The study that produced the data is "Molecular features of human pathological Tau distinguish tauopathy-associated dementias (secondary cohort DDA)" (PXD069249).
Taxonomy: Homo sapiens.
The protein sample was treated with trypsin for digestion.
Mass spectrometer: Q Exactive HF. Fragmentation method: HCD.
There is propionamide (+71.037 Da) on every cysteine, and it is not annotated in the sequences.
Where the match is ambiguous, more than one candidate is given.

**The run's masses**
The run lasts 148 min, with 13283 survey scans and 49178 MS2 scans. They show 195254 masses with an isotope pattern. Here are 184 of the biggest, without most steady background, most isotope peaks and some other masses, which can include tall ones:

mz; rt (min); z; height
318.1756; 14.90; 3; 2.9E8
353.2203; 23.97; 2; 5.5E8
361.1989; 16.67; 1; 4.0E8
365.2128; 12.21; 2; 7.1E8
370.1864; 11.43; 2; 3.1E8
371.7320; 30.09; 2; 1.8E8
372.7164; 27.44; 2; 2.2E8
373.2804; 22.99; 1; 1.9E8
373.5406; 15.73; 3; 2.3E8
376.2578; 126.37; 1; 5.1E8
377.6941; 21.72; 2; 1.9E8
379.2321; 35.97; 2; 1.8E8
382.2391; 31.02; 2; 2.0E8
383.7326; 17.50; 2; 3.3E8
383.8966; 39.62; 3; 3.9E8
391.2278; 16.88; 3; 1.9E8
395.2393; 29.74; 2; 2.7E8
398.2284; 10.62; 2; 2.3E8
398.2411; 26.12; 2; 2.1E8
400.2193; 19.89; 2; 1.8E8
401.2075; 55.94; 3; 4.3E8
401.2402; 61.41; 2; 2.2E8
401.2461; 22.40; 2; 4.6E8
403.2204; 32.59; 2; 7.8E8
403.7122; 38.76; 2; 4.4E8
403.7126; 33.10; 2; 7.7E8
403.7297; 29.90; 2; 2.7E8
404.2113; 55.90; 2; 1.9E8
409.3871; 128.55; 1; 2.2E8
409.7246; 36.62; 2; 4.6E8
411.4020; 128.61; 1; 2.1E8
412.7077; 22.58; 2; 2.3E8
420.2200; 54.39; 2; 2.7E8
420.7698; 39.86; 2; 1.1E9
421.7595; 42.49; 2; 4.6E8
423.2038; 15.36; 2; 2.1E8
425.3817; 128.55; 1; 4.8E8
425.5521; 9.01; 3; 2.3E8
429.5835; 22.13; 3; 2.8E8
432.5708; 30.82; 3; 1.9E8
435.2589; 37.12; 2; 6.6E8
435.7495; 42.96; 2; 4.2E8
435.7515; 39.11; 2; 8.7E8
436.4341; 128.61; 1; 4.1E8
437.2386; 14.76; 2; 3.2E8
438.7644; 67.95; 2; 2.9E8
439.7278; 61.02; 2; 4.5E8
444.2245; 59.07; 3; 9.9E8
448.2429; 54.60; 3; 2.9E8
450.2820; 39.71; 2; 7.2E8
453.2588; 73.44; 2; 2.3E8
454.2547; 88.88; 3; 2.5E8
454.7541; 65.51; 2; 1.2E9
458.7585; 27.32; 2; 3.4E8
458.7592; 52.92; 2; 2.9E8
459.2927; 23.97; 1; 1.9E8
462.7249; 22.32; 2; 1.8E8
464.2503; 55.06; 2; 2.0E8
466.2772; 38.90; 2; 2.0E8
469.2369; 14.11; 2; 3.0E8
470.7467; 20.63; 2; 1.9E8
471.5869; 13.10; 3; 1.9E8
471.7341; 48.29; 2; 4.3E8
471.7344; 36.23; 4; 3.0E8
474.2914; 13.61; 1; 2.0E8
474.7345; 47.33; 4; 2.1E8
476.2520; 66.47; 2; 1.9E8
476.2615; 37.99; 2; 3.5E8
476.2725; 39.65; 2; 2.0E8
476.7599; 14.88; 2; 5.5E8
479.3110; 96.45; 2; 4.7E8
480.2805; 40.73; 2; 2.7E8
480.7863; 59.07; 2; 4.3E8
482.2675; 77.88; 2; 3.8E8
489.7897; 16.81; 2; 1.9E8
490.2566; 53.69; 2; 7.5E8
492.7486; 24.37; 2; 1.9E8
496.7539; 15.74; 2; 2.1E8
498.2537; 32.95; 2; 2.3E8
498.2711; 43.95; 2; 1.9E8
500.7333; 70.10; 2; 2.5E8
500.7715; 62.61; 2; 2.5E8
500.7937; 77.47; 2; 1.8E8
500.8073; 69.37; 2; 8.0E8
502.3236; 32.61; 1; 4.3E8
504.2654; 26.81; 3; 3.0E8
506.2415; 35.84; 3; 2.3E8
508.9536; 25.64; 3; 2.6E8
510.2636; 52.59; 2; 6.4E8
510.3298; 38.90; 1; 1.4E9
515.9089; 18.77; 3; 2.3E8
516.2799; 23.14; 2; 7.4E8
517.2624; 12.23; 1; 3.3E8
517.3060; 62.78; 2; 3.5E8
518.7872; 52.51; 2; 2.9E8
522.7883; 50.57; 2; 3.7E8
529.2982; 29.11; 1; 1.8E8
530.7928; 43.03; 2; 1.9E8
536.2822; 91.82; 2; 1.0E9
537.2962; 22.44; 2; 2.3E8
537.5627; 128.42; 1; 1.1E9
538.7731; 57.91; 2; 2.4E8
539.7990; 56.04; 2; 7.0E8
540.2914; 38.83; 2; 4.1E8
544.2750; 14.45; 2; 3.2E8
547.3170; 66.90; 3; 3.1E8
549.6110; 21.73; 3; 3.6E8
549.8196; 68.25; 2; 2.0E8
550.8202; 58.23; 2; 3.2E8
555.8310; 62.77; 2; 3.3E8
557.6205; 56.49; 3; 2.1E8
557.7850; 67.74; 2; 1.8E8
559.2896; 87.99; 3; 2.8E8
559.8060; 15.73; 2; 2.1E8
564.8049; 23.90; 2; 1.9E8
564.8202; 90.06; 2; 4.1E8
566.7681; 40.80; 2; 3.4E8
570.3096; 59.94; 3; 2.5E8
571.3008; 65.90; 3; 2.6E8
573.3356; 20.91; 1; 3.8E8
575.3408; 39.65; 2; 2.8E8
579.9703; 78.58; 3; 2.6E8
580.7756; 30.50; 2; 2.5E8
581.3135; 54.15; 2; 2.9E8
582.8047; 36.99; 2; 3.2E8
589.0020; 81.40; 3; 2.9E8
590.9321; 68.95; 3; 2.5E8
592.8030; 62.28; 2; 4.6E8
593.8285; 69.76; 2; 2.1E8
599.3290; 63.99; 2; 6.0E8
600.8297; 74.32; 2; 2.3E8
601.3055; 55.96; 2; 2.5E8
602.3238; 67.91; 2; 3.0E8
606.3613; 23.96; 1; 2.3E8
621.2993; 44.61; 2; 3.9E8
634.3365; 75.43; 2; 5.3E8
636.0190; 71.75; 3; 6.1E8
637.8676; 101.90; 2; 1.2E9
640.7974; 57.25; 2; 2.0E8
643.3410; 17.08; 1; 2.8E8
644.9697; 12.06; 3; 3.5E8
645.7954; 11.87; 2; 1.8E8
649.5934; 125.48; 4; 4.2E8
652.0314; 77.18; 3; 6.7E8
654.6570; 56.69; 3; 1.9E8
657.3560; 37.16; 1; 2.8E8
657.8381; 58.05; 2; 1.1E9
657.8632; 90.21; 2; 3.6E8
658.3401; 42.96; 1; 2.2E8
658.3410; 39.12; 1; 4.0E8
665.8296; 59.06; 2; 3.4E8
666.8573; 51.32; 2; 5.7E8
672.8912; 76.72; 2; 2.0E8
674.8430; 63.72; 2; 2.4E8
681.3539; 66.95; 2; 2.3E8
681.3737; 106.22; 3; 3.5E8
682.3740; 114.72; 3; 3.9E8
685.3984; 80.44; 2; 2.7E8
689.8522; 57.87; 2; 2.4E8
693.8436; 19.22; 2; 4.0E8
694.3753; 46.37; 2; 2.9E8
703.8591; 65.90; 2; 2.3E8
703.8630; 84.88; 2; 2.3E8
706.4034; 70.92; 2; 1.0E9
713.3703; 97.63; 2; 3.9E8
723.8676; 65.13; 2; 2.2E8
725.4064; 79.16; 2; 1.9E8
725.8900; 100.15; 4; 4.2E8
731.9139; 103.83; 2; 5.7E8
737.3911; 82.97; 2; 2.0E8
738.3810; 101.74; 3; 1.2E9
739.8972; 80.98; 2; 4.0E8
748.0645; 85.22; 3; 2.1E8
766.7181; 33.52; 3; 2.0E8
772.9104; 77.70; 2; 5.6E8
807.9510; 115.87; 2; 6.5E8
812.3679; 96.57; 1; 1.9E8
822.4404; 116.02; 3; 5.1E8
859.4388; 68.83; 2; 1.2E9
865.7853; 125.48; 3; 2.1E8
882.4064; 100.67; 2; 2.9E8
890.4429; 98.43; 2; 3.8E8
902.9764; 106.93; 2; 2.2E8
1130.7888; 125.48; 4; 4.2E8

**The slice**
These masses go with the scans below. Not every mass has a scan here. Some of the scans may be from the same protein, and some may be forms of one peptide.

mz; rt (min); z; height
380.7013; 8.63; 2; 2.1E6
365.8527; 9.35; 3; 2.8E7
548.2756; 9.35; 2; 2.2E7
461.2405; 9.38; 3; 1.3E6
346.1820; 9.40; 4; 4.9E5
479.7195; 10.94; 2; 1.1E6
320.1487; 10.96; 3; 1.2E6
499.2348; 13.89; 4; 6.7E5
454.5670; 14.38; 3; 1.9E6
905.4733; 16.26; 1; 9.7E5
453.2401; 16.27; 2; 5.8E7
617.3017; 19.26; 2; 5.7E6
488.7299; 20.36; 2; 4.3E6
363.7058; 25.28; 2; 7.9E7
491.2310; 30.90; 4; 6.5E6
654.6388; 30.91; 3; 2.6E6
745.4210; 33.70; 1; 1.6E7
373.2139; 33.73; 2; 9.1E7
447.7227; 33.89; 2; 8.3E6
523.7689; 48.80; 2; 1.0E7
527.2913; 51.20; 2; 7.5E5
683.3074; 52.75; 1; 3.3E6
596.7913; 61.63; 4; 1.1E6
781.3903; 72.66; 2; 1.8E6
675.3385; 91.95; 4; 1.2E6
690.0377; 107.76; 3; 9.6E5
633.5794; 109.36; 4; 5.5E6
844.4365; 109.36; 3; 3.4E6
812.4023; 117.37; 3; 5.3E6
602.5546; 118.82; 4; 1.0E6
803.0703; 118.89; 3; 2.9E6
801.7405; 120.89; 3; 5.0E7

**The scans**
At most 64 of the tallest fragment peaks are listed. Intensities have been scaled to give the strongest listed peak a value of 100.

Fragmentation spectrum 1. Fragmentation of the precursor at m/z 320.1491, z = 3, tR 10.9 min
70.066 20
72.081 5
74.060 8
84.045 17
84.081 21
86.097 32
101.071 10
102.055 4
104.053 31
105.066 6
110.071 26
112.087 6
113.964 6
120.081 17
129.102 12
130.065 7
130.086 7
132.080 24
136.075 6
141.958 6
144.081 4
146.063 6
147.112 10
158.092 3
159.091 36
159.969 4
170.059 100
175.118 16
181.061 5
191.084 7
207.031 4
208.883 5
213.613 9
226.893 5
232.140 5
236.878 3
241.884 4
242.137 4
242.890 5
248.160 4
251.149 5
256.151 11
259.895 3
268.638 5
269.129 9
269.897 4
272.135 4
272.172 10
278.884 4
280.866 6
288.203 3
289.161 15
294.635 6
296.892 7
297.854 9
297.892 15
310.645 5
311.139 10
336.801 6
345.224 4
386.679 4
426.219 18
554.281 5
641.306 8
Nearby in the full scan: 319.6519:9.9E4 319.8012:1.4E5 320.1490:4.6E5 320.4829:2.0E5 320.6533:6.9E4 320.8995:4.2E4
Match: WMSQHNR
Estimated confidence: secure
Other candidates: n/a
Fragment annotation:
- y1, 175.118
- y2, 289.161
- y3, 426.219
- y3^2, 213.613
- y4, 554.281
- y5, 641.306
- y6^2, 386.679
- y1-NH3, 158.092
- y2-NH3, 272.135
- y4-NH3^2, 269.129
- immonium Q-NH3, 84.045
- immonium Q, 101.071
- immonium M, 104.053
- immonium H, 110.071
- immonium R-NH3, 112.087
- immonium W, 159.091

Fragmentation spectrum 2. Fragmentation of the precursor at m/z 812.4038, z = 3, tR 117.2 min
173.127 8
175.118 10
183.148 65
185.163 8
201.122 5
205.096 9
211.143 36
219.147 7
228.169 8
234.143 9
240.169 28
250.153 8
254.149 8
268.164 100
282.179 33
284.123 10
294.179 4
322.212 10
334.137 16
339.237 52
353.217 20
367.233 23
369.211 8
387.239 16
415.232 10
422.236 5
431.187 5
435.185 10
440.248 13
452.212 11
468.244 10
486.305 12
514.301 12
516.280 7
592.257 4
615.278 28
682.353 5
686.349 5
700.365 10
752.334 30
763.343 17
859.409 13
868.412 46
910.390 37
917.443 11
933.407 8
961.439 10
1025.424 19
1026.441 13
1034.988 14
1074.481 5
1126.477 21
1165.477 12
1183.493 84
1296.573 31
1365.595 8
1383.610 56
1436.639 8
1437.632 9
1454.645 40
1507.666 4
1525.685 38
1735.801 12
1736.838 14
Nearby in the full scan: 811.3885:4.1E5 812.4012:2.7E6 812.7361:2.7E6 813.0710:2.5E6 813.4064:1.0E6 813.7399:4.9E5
Match: GPLVFGEPIAASLGTDGTHYW(diox)SK
Estimated confidence: probable
Other candidates: n/a
Fragment annotation:
- y2, 234.143
- y3, 452.212
- y4, 615.278
- y5, 752.334
- y7, 910.390
- y8, 1025.424
- y9, 1126.477
- y10, 1183.493
- y10^2, 592.257
- y11, 1296.573
- y12, 1383.610
- y13, 1454.645
- y14, 1525.685
- y14^2, 763.343
- y16, 1735.801
- y16^2, 868.412
- y18^2, 961.439
- y19^2, 1034.988
- b3, 268.164
- b4, 367.233
- b5, 514.301
- b7, 700.365
- y3-NH3, 435.185
- y10-H2O, 1165.477
- y12-H2O, 1365.595
- y13-H2O, 1436.639
- y13-NH3, 1437.632
- y14-H2O, 1507.666
- y16-H2O^2, 859.409
- b3-H2O, 250.153
- b7-H2O, 682.353
- a3, 240.169
- a4, 339.237
- a5, 486.305
- internal-SL-CO, 173.127
- internal-PL-CO, 183.148
- internal-SL, 201.122
- internal-FG, 205.096
- internal-PL, 211.143
- internal-PIA, 282.179
- internal-GEP, 284.123
- internal-FGE, 334.137
- internal-PIAA, 353.217
- internal-FGEP, 431.187
- internal-PIAAS, 440.248

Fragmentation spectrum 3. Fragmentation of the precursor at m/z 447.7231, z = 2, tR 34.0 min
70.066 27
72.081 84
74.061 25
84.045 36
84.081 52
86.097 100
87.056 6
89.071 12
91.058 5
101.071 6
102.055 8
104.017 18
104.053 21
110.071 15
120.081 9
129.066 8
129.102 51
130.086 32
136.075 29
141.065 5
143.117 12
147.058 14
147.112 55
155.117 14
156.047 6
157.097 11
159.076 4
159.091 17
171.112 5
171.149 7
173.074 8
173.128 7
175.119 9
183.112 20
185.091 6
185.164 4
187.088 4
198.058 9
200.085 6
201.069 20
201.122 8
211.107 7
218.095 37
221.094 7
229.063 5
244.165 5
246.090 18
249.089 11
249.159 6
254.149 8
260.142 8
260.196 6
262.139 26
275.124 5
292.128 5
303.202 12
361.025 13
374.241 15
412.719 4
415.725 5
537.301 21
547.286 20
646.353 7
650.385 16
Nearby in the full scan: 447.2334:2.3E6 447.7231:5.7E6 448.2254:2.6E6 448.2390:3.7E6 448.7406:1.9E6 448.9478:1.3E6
Match: M(ox)TVVWDK
Estimated confidence: probable
Other candidates: n/a
Fragment annotation:
- y1, 147.112
- y2, 262.139
- y4, 547.286
- y5, 646.353
- b2, 249.089
- y1-H2O, 129.102
- y1-NH3, 130.086
- b2-CH4SO, 185.091
- a2, 221.094
- parent-CH4SO^2, 415.725
- immonium V, 72.081
- immonium T, 74.061
- immonium K-NH3, 84.081
- immonium M, 104.053
- immonium W, 159.091
Likely also present: ACLYAGVK (2+), giving b2 246.090, y3 303.202, y4 374.241, y5 537.301, y6 650.385

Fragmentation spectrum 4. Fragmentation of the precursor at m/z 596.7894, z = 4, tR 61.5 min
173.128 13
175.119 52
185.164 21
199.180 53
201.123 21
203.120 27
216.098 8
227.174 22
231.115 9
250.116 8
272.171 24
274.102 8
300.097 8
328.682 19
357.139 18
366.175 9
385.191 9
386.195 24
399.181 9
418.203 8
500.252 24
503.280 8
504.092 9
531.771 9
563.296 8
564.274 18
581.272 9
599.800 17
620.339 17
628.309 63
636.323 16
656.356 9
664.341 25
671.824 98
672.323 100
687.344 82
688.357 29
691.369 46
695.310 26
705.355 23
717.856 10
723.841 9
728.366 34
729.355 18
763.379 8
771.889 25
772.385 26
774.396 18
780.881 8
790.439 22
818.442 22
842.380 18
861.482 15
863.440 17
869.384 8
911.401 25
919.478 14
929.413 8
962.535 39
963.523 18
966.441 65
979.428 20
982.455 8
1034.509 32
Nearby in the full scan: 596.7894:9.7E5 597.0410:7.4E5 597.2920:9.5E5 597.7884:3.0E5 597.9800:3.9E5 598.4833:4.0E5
Match: N(deam)LHQSNFSLSGAQIDDNNPRR
Estimated confidence: probable
Other candidates: n/a
Fragment annotation:
- y1, 175.119
- y5, 656.356
- y5^2, 328.682
- y6^2, 386.195
- y8^2, 500.252
- y9^2, 564.274
- y10^2, 599.800
- y11^2, 628.309
- y12^2, 671.824
- y13^2, 728.366
- y14^2, 771.889
- b3, 366.175
- b5, 581.272
- b6, 695.310
- b7, 842.380
- b8, 929.413
- y7-NH3, 869.384
- y8-NH3, 982.455
- y14-NH3^2, 763.379
- b8-H2O, 911.401
- a2, 201.123
- internal-SGA, 216.098
- y12^2 M+1, 672.323
- y14^2 M+1, 772.385

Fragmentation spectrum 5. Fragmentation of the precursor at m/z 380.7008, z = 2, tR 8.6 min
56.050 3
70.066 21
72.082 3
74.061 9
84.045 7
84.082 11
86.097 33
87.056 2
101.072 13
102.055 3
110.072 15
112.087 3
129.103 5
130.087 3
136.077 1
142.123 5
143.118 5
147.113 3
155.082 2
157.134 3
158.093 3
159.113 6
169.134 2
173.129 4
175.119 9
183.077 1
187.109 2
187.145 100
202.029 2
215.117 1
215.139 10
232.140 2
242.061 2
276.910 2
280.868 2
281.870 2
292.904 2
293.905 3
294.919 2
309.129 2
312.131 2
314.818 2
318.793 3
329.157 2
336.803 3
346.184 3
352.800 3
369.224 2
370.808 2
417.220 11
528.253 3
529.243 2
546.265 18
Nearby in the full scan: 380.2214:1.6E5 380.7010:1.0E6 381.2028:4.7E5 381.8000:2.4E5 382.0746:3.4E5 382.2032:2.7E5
Match: TIEANGR
Estimated confidence: secure
Other candidates: n/a
Fragment annotation:
- y1, 175.119
- y2, 232.140
- y3, 346.184
- y4, 417.220
- y5, 546.265
- b2, 215.139
- y1-NH3, 158.093
- y2-NH3, 215.117
- y3-NH3, 329.157
- y5-H2O, 528.253
- a1, 74.061
- a2, 187.145
- immonium E-H2O, 84.045
- immonium L/I, 86.097
- immonium N, 87.056
- immonium E, 102.055
- immonium R-NH3, 112.087

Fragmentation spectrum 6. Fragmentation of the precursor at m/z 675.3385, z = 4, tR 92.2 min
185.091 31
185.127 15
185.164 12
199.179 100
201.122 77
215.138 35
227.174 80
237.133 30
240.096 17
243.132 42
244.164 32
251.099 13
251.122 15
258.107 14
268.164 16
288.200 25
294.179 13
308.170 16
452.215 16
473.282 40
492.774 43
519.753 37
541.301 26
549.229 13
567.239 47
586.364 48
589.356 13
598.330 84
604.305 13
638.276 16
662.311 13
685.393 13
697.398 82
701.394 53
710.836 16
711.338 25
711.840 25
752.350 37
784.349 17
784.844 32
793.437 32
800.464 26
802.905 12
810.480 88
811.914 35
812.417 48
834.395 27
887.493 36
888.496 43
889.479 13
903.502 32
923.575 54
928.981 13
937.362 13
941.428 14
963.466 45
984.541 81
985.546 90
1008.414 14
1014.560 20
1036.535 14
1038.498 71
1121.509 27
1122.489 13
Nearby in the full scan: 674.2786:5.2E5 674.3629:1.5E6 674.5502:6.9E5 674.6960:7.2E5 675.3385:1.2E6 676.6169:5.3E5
Match: VHAIQCDVRDPDM(ox)VQNTVSELIK selected as M+1
Estimated confidence: favoured
Other candidates: n/a
Fragment annotation:
- y5, 589.356
- y8, 903.502
- y14^2, 802.905
- b2, 237.133
- b3, 308.170
- b12^2, 710.836
- b13^2, 784.349
- y9-NH3, 1014.560
- b12^2 M+1, 711.338
- b12^2 M+2, 711.840
- b13^2 M+1, 784.844

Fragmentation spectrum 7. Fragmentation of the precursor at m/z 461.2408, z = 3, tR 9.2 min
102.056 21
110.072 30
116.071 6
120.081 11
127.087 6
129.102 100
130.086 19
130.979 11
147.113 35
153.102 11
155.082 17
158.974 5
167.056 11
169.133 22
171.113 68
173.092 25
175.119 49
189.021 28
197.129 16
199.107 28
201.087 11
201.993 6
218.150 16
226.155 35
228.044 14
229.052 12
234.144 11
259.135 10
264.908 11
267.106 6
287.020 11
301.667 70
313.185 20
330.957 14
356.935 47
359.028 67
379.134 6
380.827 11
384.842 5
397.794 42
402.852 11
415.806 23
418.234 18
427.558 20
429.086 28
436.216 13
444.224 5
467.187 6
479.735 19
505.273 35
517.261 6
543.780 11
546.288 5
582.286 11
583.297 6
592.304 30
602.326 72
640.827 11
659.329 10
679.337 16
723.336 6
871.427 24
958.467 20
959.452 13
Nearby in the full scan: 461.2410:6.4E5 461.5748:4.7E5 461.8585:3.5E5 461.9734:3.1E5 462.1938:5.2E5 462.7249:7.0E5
Match: TPPKSPGDPSKDR
Estimated confidence: secure
Other candidates: n/a
Fragment annotation:
- y1, 175.119
- y4, 505.273
- y5, 602.326
- y5^2, 301.667
- y8, 871.427
- y8^2, 436.216
- y9, 958.467
- y9^2, 479.735
- y10^2, 543.780
- y11^2, 592.304
- y12^2, 640.827
- y12^3, 427.558
- b2, 199.107
- y11-H2O^2, 583.297
- a2, 171.113
- internal-PKS, 313.185
- internal-PKSPGD, 582.286

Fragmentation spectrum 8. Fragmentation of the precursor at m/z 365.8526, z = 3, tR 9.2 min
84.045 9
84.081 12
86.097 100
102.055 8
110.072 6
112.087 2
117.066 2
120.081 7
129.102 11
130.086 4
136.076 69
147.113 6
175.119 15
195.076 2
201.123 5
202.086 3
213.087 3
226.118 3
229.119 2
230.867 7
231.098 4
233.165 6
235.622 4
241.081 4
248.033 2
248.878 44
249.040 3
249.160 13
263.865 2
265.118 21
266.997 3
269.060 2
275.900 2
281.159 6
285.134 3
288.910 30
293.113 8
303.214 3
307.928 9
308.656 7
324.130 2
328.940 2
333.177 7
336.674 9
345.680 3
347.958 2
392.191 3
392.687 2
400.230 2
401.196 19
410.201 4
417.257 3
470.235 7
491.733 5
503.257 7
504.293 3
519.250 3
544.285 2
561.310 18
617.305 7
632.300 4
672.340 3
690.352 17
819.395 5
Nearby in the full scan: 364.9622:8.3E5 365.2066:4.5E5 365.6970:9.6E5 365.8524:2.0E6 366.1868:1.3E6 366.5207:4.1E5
Match: LYEEGSNKR
Estimated confidence: secure
Other candidates: n/a
Fragment annotation:
- y1, 175.119
- y2, 303.214
- y3, 417.257
- y4, 504.293
- y5, 561.310
- y5^2, 281.159
- y6, 690.352
- y6^2, 345.680
- y7, 819.395
- y7^2, 410.201
- y8^2, 491.733
- y3-NH3, 400.230
- y5-NH3, 544.285
- y6-H2O, 672.340
- y6-H2O^2, 336.674
- y7-H2O^2, 401.196
- a2, 249.160
- internal-YE-CO, 265.118
- internal-YE, 293.113
- immonium E-H2O, 84.045
- immonium K-NH3, 84.081
- immonium L/I, 86.097
- immonium E, 102.055
- immonium R-NH3, 112.087
- immonium Y, 136.076

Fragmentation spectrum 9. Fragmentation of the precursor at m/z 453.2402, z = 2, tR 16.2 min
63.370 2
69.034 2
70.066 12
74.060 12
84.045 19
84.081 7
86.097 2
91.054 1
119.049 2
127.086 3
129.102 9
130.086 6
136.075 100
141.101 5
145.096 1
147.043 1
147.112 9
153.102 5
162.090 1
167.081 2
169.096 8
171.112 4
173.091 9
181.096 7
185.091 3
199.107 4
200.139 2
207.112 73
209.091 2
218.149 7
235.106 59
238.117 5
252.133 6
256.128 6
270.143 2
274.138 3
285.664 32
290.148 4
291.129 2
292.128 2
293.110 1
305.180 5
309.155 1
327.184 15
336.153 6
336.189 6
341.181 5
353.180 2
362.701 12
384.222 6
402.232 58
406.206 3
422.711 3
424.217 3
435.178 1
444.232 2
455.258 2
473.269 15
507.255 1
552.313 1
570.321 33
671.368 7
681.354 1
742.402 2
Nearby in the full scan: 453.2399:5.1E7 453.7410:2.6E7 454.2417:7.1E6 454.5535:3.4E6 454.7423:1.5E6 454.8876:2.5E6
Match: YATPAPSAK
Estimated confidence: secure
Other candidates: n/a
Fragment annotation:
- y1, 147.112
- y2, 218.149
- y3, 305.180
- y4, 402.232
- y5, 473.269
- y6, 570.321
- y6^2, 285.664
- y7, 671.368
- y7^2, 336.189
- y8, 742.402
- b2, 235.106
- b3, 336.153
- y1-H2O, 129.102
- y1-NH3, 130.086
- y2-H2O, 200.139
- y4-H2O, 384.222
- y5-H2O, 455.258
- y6-H2O, 552.313
- y7-H2O^2, 327.184
- y8-H2O^2, 362.701
- a2, 207.112
- parent-H2O^2, 444.232
- internal-PA-CO, 141.101
- internal-AT-CO, 145.096
- internal-PS-H2O, 167.081
- internal-PA, 169.096
- internal-TP-CO, 171.112
- internal-AT, 173.091
- internal-TP-H2O, 181.096
- internal-PS, 185.091
- internal-TP, 199.107
- internal-APS-H2O, 238.117
- internal-ATP-H2O, 252.133
- internal-APS, 256.128
- internal-ATP, 270.143
- internal-ATPA, 341.181
- internal-PAPS, 353.180
- internal-PAPSA, 424.217
- immonium P, 70.066
- immonium T, 74.060
- immonium K-NH3, 84.081
- immonium Y, 136.075

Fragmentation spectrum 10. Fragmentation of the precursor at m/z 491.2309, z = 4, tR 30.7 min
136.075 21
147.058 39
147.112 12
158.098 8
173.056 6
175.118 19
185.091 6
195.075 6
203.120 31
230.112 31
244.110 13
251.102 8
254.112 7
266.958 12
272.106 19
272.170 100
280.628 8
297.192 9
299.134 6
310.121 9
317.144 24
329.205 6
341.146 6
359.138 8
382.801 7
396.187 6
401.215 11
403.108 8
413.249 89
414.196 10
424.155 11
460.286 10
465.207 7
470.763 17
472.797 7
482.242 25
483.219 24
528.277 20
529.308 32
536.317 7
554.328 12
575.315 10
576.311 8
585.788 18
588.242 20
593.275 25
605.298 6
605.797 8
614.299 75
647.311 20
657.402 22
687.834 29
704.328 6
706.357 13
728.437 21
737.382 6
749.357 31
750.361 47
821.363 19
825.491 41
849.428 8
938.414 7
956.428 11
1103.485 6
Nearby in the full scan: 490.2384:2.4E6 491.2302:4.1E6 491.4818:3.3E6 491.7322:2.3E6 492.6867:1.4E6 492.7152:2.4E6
Match: TQSPCFGDDDPAKKEPR
Estimated confidence: secure
Other candidates: n/a
Fragment annotation:
- y1, 175.118
- y2, 272.170
- y3, 401.215
- y4, 529.308
- y5, 657.402
- y5^2, 329.205
- y6, 728.437
- y7, 825.491
- y7^2, 413.249
- y8^2, 470.763
- y9^2, 528.277
- y10^2, 585.788
- y11^2, 614.299
- y12^2, 687.834
- b2, 230.112
- b3, 317.144
- b4, 414.196
- b5, 588.242
- y11-H2O^2, 605.298
- b3-H2O, 299.134
- b4-H2O, 396.187
- internal-GD, 173.056
- internal-SP, 185.091
- internal-PC-CO, 244.110
- internal-PC, 272.106
- internal-PAK, 297.192
- internal-SPC, 359.138
- internal-GDDD, 403.108
- internal-PAKKE, 554.328
- y11-H2O^2 M+1, 605.797

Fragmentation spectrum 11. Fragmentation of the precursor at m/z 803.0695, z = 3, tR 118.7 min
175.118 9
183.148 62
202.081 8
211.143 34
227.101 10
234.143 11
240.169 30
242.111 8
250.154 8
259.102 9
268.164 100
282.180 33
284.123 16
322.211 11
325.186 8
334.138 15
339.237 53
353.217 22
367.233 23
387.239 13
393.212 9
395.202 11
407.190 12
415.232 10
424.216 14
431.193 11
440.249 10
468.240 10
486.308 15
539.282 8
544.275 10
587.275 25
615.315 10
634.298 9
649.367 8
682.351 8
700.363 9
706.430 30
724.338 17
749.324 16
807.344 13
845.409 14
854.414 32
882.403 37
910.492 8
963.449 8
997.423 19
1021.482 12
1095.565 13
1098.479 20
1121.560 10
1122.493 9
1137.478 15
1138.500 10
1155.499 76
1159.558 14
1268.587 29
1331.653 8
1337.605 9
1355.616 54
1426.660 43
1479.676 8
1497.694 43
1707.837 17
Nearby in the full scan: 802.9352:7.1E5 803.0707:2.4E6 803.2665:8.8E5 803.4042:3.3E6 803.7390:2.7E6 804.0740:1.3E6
Against scan 2, this peptide measures about 28.00 Da lighter. Shared peaks include that scan's b3, b4, b7 and y2. Shifted by that mass: that scan's y3 to 424.216, y4 to 587.275, y5 to 724.338, y7 to 882.403, y8 to 997.423.
Match: GPLVFGEPIAASLGTDGTHYW(kyn)SK
Estimated confidence: probable
Other candidates: n/a
Fragment annotation:
- y2, 234.143
- y3, 424.216
- y4, 587.275
- y5, 724.338
- y7, 882.403
- y8, 997.423
- y9, 1098.479
- y10, 1155.499
- y11, 1268.587
- y12, 1355.616
- y13, 1426.660
- y14, 1497.694
- y16, 1707.837
- y16^2, 854.414
- b3, 268.164
- b4, 367.233
- b7, 700.363
- b9, 910.492
- y3-NH3, 407.190
- y10-H2O, 1137.478
- y12-H2O, 1337.605
- y14-H2O, 1479.676
- y16-H2O^2, 845.409
- b3-H2O, 250.154
- b7-H2O, 682.351
- a3, 240.169
- a4, 339.237
- internal-PL-CO, 183.148
- internal-PL, 211.143
- internal-EP, 227.101
- internal-PIA, 282.180
- internal-GEP, 284.123
- internal-FGE, 334.138
- internal-PIAA, 353.217
- internal-FGEP, 431.193
- internal-PIAAS, 440.249

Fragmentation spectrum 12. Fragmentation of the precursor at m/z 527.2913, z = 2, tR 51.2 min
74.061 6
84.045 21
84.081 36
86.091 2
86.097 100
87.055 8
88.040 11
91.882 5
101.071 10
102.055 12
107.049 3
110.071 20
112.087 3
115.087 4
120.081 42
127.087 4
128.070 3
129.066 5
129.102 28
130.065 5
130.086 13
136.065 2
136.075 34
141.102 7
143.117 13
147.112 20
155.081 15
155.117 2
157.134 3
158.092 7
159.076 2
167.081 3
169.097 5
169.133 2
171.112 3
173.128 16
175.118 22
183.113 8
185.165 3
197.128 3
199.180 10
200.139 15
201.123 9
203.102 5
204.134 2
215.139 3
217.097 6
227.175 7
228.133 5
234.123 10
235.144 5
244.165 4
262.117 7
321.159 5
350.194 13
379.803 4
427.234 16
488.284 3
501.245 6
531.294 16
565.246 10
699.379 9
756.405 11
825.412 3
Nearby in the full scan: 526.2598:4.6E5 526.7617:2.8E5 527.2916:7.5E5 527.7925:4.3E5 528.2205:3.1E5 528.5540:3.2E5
Match: SLPGPAPCLK
Estimated confidence: secure
Other candidates: n/a
Fragment annotation:
- y1, 147.112
- y4, 531.294
- y6, 699.379
- y6^2, 350.194
- y7, 756.405
- y8^2, 427.234
- b2, 201.123
- y1-H2O, 129.102
- y1-NH3, 130.086
- b2-H2O, 183.113
- a2, 173.128
- immonium K-NH3, 84.081
- immonium L/I, 86.097

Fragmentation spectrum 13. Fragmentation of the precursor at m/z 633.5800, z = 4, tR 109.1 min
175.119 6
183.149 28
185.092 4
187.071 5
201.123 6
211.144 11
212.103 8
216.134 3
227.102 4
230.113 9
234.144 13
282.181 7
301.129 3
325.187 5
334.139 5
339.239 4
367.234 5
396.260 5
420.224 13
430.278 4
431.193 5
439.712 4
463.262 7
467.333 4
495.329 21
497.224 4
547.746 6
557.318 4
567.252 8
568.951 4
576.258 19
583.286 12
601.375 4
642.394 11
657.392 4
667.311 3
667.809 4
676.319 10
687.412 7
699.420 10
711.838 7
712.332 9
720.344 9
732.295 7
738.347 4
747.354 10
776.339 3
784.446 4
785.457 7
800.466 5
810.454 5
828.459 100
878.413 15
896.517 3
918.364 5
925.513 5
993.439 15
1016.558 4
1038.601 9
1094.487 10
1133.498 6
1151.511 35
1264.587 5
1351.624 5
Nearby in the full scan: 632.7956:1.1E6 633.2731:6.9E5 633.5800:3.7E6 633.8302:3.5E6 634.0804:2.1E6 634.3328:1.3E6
Match: KGPLVFGEPIAASLGTDGTHYWSK
Estimated confidence: secure
Other candidates: n/a
Fragment annotation:
- y2, 234.144
- y3, 420.224
- y4, 583.286
- y5, 720.344
- y7, 878.413
- y7^2, 439.712
- y8, 993.439
- y8^2, 497.224
- y9, 1094.487
- y9^2, 547.746
- y10, 1151.511
- y10^2, 576.258
- y11, 1264.587
- y12, 1351.624
- y12^2, 676.319
- y13^2, 711.838
- y14^2, 747.354
- b4, 396.260
- b5, 495.329
- b6, 642.394
- b7, 699.420
- b8, 828.459
- b9, 925.513
- b9^2, 463.262
- b10, 1038.601
- y2-H2O, 216.134
- y7-NH3^2, 431.193
- y10-H2O, 1133.498
- y10-H2O^2, 567.252
- y12-H2O^2, 667.311
- y12-NH3^2, 667.809
- y14-H2O^2, 738.347
- b8-H2O, 810.454
- a5, 467.333
- a8, 800.466
- internal-PL-CO, 183.149
- internal-GE, 187.071
- internal-SL, 201.123
- internal-PL, 211.144
- internal-AAS-H2O, 212.103
- internal-EP, 227.102
- internal-AAS, 230.113
- internal-PIA, 282.181
- internal-HY, 301.129
- internal-FGE, 334.139
- internal-GPLV, 367.234

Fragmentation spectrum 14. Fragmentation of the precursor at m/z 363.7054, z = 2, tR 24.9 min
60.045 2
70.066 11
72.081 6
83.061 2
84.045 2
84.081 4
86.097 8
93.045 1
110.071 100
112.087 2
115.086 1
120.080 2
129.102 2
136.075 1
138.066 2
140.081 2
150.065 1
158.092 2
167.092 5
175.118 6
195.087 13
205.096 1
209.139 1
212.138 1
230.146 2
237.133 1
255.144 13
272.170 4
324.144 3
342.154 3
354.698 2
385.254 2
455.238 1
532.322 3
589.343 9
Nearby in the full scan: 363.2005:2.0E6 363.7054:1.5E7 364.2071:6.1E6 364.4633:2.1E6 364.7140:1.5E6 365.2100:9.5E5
Match: SGRPGPR
Estimated confidence: uncertain
Other candidates: n/a
Fragment annotation:
- y1, 175.118
- y2, 272.170
- b5, 455.238
- y1-NH3, 158.092
- y2-NH3, 255.144
- a1, 60.045
- parent-H2O^2, 354.698
- immonium P, 70.066
- immonium R-NH3, 112.087

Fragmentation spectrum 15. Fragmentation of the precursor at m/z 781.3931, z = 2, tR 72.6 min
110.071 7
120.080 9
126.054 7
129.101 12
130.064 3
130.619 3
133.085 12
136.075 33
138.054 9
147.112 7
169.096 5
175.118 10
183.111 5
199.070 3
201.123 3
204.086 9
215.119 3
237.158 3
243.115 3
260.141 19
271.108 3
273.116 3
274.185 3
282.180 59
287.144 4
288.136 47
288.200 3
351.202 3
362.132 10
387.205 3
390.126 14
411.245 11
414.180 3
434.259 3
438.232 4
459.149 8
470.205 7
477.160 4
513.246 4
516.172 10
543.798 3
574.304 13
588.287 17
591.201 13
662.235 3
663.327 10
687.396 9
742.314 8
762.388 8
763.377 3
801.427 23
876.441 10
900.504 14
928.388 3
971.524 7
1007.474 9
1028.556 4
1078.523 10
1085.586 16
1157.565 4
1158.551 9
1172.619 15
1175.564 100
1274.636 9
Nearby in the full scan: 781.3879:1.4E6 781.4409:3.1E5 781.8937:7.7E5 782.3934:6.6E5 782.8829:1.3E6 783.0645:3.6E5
Match: LCVPAMNVNDSVTK
Estimated confidence: secure
Other candidates: n/a
Fragment annotation:
- y1, 147.112
- y4, 434.259
- y6, 663.327
- y7, 762.388
- y8, 876.441
- y9, 1007.474
- y10, 1078.523
- y11, 1175.564
- y11^2, 588.287
- y12, 1274.636
- b2, 288.136
- b3, 387.205
- y1-H2O, 129.101
- y11-H2O, 1157.565
- y11-NH3, 1158.551
- a2, 260.141
- internal-PAMN, 414.180
- internal-PAMNV, 513.246

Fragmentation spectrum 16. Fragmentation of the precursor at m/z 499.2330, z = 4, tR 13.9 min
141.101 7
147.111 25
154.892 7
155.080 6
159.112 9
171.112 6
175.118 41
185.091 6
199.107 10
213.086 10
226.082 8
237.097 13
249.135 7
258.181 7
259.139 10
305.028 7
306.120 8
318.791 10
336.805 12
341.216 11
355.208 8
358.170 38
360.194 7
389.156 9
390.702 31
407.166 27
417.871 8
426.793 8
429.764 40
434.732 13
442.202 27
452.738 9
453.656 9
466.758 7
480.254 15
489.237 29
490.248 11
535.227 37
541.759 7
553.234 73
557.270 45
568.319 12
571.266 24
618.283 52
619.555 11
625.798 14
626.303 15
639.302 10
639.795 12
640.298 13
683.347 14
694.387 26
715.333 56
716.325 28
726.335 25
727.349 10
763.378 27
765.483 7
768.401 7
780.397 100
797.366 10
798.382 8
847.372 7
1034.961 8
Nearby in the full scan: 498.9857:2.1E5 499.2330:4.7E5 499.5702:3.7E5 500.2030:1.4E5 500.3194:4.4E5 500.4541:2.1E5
Match: RRPESCHGFHPEENAR selected as M+1
Estimated confidence: probable
Other candidates: n/a
Fragment annotation:
- y1, 175.118
- y3, 360.194
- y4, 489.237
- y5, 618.283
- y6, 715.333
- y6^2, 358.170
- b9^2, 571.266
- b10^2, 639.795
- b10^2 M+1, 640.298

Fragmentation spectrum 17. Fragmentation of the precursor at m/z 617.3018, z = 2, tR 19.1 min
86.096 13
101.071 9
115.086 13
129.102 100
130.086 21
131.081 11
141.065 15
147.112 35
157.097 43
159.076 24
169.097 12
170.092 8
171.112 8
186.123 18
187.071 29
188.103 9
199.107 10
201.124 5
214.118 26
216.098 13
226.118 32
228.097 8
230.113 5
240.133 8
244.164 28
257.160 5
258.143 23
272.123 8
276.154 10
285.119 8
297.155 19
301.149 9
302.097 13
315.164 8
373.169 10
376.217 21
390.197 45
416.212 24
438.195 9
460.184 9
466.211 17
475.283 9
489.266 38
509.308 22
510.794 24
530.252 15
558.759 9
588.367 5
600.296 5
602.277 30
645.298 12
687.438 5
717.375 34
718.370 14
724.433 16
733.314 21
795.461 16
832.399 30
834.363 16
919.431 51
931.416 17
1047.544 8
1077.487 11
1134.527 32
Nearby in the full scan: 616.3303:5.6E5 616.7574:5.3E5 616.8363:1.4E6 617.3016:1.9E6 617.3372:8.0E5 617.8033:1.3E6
Match: VGGTSDVEVNEK
Estimated confidence: secure
Other candidates: n/a
Fragment annotation:
- y1, 147.112
- y2, 276.154
- y3, 390.197
- y4, 489.266
- y6, 717.375
- y7, 832.399
- y8, 919.431
- y11, 1134.527
- b2, 157.097
- b3, 214.118
- b4, 315.164
- y1-NH3, 130.086
- y2-H2O, 258.143
- y3-NH3, 373.169
- y5-H2O, 600.296
- y10-H2O^2, 530.252
- y11-H2O^2, 558.759
- b4-H2O, 297.155
- a2, 129.102
- a3, 186.123
- internal-GT-CO, 131.081
- internal-GT-H2O, 141.065
- internal-GT, 159.076
- internal-GGT, 216.098
Likely also present: ADDPTMGEGPDK (2+), giving b2 187.071, b3 302.097, y4 416.212, y6 602.277, y7 733.314, y8 834.363, y9 931.416

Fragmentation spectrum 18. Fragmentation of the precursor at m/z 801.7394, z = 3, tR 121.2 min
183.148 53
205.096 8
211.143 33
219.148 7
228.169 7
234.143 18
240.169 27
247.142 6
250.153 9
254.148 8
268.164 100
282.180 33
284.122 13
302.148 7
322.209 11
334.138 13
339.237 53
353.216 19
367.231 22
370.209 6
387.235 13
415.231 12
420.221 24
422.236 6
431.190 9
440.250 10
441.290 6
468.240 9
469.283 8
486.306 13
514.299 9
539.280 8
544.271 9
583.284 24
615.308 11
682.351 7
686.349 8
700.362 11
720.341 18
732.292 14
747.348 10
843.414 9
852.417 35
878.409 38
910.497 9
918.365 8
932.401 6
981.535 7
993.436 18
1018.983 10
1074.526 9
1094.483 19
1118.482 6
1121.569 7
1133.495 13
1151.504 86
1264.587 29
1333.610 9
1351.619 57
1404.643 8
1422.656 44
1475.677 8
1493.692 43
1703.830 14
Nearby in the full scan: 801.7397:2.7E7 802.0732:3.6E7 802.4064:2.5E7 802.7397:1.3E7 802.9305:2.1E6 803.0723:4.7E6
Relative to scan 11, the neutral mass is about 3.99 Da lighter. Shared peaks include scan 11's b3, b4, b7, b9 and y2. Shifted by that mass: that scan's y3 to 420.221, y4 to 583.284, y5 to 720.341, y7 to 878.409, y8 to 993.436.
Match: GPLVFGEPIAASLGTDGTHYWSK
Estimated confidence: secure
Other candidates: n/a
Fragment annotation:
- y2, 234.143
- y3, 420.221
- y4, 583.284
- y5, 720.341
- y7, 878.409
- y8, 993.436
- y9, 1094.483
- y10, 1151.504
- y11, 1264.587
- y12, 1351.619
- y13, 1422.656
- y14, 1493.692
- y14^2, 747.348
- y16, 1703.830
- y16^2, 852.417
- y19^2, 1018.983
- b3, 268.164
- b4, 367.231
- b5, 514.299
- b7, 700.362
- b9, 910.497
- b10, 981.535
- y10-H2O, 1133.495
- y12-H2O, 1333.610
- y13-H2O, 1404.643
- y14-H2O, 1475.677
- y16-H2O^2, 843.414
- b3-H2O, 250.153
- b7-H2O, 682.351
- a3, 240.169
- a4, 339.237
- a5, 486.306
- internal-PL-CO, 183.148
- internal-FG, 205.096
- internal-PL, 211.143
- internal-VF-CO, 219.148
- internal-VF, 247.142
- internal-PIA, 282.180
- internal-GEP, 284.122
- internal-FGE, 334.138
- internal-PIAA, 353.216
- internal-FGEP, 431.190
- internal-PIAAS, 440.250

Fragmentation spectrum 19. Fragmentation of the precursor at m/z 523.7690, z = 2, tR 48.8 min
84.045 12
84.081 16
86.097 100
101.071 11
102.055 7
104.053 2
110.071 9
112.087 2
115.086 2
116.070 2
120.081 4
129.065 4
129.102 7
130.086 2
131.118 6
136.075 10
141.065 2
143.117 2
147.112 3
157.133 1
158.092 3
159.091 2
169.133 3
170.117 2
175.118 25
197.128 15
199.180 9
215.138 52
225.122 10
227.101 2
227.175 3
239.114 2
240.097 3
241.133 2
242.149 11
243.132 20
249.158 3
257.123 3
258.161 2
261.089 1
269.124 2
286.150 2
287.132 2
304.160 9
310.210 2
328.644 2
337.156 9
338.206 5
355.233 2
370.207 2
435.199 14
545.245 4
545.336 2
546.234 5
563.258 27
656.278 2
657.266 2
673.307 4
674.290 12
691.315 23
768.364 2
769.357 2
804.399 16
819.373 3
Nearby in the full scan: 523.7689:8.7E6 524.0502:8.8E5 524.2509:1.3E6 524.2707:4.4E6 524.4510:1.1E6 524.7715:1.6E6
Match: ELLQQMER
Estimated confidence: secure
Other candidates: n/a
Fragment annotation:
- y1, 175.118
- y2, 304.160
- y3, 435.199
- y4, 563.258
- y5, 691.315
- y6, 804.399
- b2, 243.132
- y1-NH3, 158.092
- y2-H2O, 286.150
- y2-NH3, 287.132
- y4-H2O, 545.245
- y4-NH3, 546.234
- y5-H2O, 673.307
- y5-NH3, 674.290
- y5-H2O^2, 337.156
- b2-H2O, 225.122
- b3-H2O, 338.206
- a1, 102.055
- a2, 215.138
- internal-LL-CO, 199.180
- internal-LL, 227.175
- internal-LQ, 242.149
- internal-QQ, 257.123
- internal-ME, 261.089
- internal-LLQ, 355.233
- internal-LQQ, 370.207
- immonium E-H2O, 84.045
- immonium L/I, 86.097
- immonium Q, 101.071
- immonium M, 104.053
- immonium R-NH3, 112.087

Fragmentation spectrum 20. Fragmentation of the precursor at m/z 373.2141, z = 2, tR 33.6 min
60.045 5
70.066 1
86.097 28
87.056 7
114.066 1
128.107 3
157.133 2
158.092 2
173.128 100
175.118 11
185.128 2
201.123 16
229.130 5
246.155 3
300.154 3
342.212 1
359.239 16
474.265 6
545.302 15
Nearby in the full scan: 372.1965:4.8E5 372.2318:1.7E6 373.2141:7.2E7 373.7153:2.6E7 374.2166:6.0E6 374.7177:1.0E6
Match: SLADIAR
Estimated confidence: secure
Other candidates: n/a
Fragment annotation:
- y1, 175.118
- y2, 246.155
- y3, 359.239
- y4, 474.265
- y5, 545.302
- b2, 201.123
- y1-NH3, 158.092
- y2-NH3, 229.130
- y3-NH3, 342.212
- a1, 60.045
- a2, 173.128
- internal-LA-CO, 157.133
- internal-LA, 185.128
- internal-LAD, 300.154
- immonium L/I, 86.097

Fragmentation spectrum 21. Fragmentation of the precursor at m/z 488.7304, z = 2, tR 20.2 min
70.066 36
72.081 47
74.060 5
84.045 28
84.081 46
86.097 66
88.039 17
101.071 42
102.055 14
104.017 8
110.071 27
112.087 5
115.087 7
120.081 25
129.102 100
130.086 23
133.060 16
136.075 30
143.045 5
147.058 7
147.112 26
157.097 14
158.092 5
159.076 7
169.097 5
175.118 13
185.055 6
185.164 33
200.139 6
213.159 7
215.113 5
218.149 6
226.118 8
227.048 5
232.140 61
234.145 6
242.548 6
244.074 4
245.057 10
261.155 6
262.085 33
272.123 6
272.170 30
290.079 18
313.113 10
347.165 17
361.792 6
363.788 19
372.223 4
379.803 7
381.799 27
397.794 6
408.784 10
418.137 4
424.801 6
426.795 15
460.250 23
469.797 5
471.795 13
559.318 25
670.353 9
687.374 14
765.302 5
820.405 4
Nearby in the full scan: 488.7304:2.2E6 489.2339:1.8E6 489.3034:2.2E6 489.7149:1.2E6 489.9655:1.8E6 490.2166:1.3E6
Match: DCQVIDGR
Estimated confidence: secure
Other candidates: n/a
Fragment annotation:
- y1, 175.118
- y2, 232.140
- y3, 347.165
- y4, 460.250
- y5, 559.318
- y6, 687.374
- b2, 290.079
- b3, 418.137
- y1-NH3, 158.092
- y2-NH3, 215.113
- y6-NH3, 670.353
- a1, 88.039
- a2, 262.085
- immonium V, 72.081
- immonium Q-NH3, 84.045
- immonium L/I, 86.097
- immonium Q, 101.071
- immonium R-NH3, 112.087

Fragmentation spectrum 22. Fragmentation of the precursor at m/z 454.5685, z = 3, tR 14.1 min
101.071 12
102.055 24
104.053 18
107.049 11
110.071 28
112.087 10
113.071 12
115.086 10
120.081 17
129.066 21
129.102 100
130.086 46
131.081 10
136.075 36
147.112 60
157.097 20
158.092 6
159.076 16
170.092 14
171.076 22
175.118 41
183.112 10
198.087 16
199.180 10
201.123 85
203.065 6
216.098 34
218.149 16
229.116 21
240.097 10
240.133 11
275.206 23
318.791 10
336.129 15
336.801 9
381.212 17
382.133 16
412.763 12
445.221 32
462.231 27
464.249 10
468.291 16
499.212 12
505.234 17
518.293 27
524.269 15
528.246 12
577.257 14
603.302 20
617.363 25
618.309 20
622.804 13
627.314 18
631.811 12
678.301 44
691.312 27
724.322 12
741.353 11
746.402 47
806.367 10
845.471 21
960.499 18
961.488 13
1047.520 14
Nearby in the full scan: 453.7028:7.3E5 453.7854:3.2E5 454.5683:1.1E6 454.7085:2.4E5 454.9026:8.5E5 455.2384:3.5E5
Relative to scan 17, the neutral mass is about 128.09 Da heavier. Recurring here: that scan's b2 and y1. Shifted by that mass: scan 17's y3 to 518.293 (y4 here), y4 to 617.363 (y5 here), y6 to 845.471 (y7 here), y7 to 960.499 (y8 here), y8 to 1047.520 (y9 here).
Match: VGGTSDVEVNEKK
Estimated confidence: secure
Other candidates: n/a
Fragment annotation:
- y1, 147.112
- y2, 275.206
- y4, 518.293
- y5, 617.363
- y6, 746.402
- y7, 845.471
- y8, 960.499
- y9, 1047.520
- y9^2, 524.269
- y11^2, 603.302
- y12^2, 631.811
- b2, 157.097
- y1-NH3, 130.086
- y12-H2O^2, 622.804
- b6-H2O, 499.212
- a2, 129.102
- internal-GGT-H2O, 198.087
- internal-GGT, 216.098
- immonium E, 102.055

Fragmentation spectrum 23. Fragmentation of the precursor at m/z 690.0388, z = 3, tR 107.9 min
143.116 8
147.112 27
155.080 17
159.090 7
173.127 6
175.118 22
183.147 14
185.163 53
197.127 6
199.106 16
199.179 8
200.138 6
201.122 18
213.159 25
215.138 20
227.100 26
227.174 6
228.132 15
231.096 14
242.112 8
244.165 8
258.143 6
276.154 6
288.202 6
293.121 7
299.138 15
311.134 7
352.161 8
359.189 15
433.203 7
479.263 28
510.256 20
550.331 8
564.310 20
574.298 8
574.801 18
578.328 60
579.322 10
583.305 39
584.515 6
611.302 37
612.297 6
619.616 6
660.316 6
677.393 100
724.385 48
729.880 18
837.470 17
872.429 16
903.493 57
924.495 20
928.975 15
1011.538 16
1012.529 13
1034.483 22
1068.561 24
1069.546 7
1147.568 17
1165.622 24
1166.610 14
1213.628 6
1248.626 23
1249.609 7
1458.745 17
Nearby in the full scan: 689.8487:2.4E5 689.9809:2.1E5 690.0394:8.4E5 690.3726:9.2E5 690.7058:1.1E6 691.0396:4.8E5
Match: IIDHVVPEPGSSLLTSFEK
Estimated confidence: secure
Other candidates: n/a
Fragment annotation:
- y1, 147.112
- y2, 276.154
- y4, 510.256
- y5, 611.302
- y6, 724.385
- y7, 837.470
- y8, 924.495
- y9, 1011.538
- y10, 1068.561
- y11, 1165.622
- y11^2, 583.305
- b2, 227.174
- b4, 479.263
- b5, 578.328
- b6, 677.393
- b8, 903.493
- y2-H2O, 258.143
- y11-H2O^2, 574.298
- y11-NH3^2, 574.801
- b12-H2O, 1213.628
- a2, 199.179
- a5, 550.331
- internal-PG, 155.080
- internal-SL-CO, 173.127
- internal-VP, 197.127
- internal-PE-CO, 199.106
- internal-SL, 201.122
- internal-LT, 215.138
- internal-PE, 227.100
- internal-PGS, 242.112
- internal-DHV, 352.161

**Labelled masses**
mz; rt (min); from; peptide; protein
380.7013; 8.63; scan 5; TIEANGR; CRMP1
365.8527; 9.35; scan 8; LYEEGSNKR; PSMA3
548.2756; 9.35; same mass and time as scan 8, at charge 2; LYEEGSNKR; PSMA3
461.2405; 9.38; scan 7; TPPKSPGDPSKDR; TPPP
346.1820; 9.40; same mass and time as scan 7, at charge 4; TPPKSPGDPSKDR; TPPP
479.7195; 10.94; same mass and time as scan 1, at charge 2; WMSQHNR; PAFAH1B2
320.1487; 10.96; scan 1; WMSQHNR; PAFAH1B2
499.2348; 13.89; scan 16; RRPESCHGFHPEENAR selected as M+1; CACNA2D3
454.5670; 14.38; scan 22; VGGTSDVEVNEKK; HSPD1
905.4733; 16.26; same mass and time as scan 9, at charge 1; YATPAPSAK; CRMP1
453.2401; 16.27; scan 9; YATPAPSAK; CRMP1
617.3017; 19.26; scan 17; VGGTSDVEVNEK; HSPD1
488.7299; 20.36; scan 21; DCQVIDGR; TPPP
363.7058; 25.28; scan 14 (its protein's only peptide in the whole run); SGRPGPR (only a guess); NRG1, if the peptide is right (rests on one peptide)
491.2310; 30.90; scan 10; TQSPCFGDDDPAKKEPR; SCRN1
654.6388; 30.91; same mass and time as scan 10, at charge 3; TQSPCFGDDDPAKKEPR; SCRN1
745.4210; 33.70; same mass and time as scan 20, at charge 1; SLADIAR; PSMA3
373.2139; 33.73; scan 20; SLADIAR; PSMA3
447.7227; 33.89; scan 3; M(ox)TVVWDK; CRMP1
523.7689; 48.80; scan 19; ELLQQMER; LANCL1
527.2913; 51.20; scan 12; SLPGPAPCLK; AMPD2
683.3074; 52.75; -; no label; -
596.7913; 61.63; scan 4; N(deam)LHQSNFSLSGAQIDDNNPRR; CRMP1
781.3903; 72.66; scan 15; LCVPAMNVNDSVTK; AHCYL1 (or a close relative)
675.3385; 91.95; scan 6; VHAIQCDVRDPDM(ox)VQNTVSELIK selected as M+1 (uncertain); DECR1, if the peptide is right
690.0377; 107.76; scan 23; IIDHVVPEPGSSLLTSFEK; CRMP1
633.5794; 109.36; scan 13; KGPLVFGEPIAASLGTDGTHYWSK; CRMP1
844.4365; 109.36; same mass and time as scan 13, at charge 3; KGPLVFGEPIAASLGTDGTHYWSK; CRMP1
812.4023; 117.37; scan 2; GPLVFGEPIAASLGTDGTHYW(diox)SK; CRMP1
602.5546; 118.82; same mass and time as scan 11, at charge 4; GPLVFGEPIAASLGTDGTHYW(kyn)SK; CRMP1
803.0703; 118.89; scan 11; GPLVFGEPIAASLGTDGTHYW(kyn)SK; CRMP1
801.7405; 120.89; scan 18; GPLVFGEPIAASLGTDGTHYWSK; CRMP1

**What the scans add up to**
- Scans 2, 3, 4, 5, 9, 11, 13, 18 and 23: 7 peptides of Dihydropyrimidinase-related protein 1 (CRMP1, Q14194). These scans cover residues 57-63, 104-122, 270-293, 362-368, 512-520 and 533-553 of its 572 residues.
- Scans 7 and 21: 2 peptides of Tubulin polymerization-promoting protein (TPPP, O94811). These scans cover residues 14-26 and 82-89 of its 219 residues.
- Scans 8 and 20: 2 peptides of Proteasome subunit alpha type-3 (PSMA3, P25788). These scans cover residues 58-66 and 87-93 of its 255 residues.
- Scans 17 and 22: 2 peptides of 60 kDa heat shock protein, mitochondrial (HSPD1, P10809). These scans cover residues 406-418 of its 573 residues.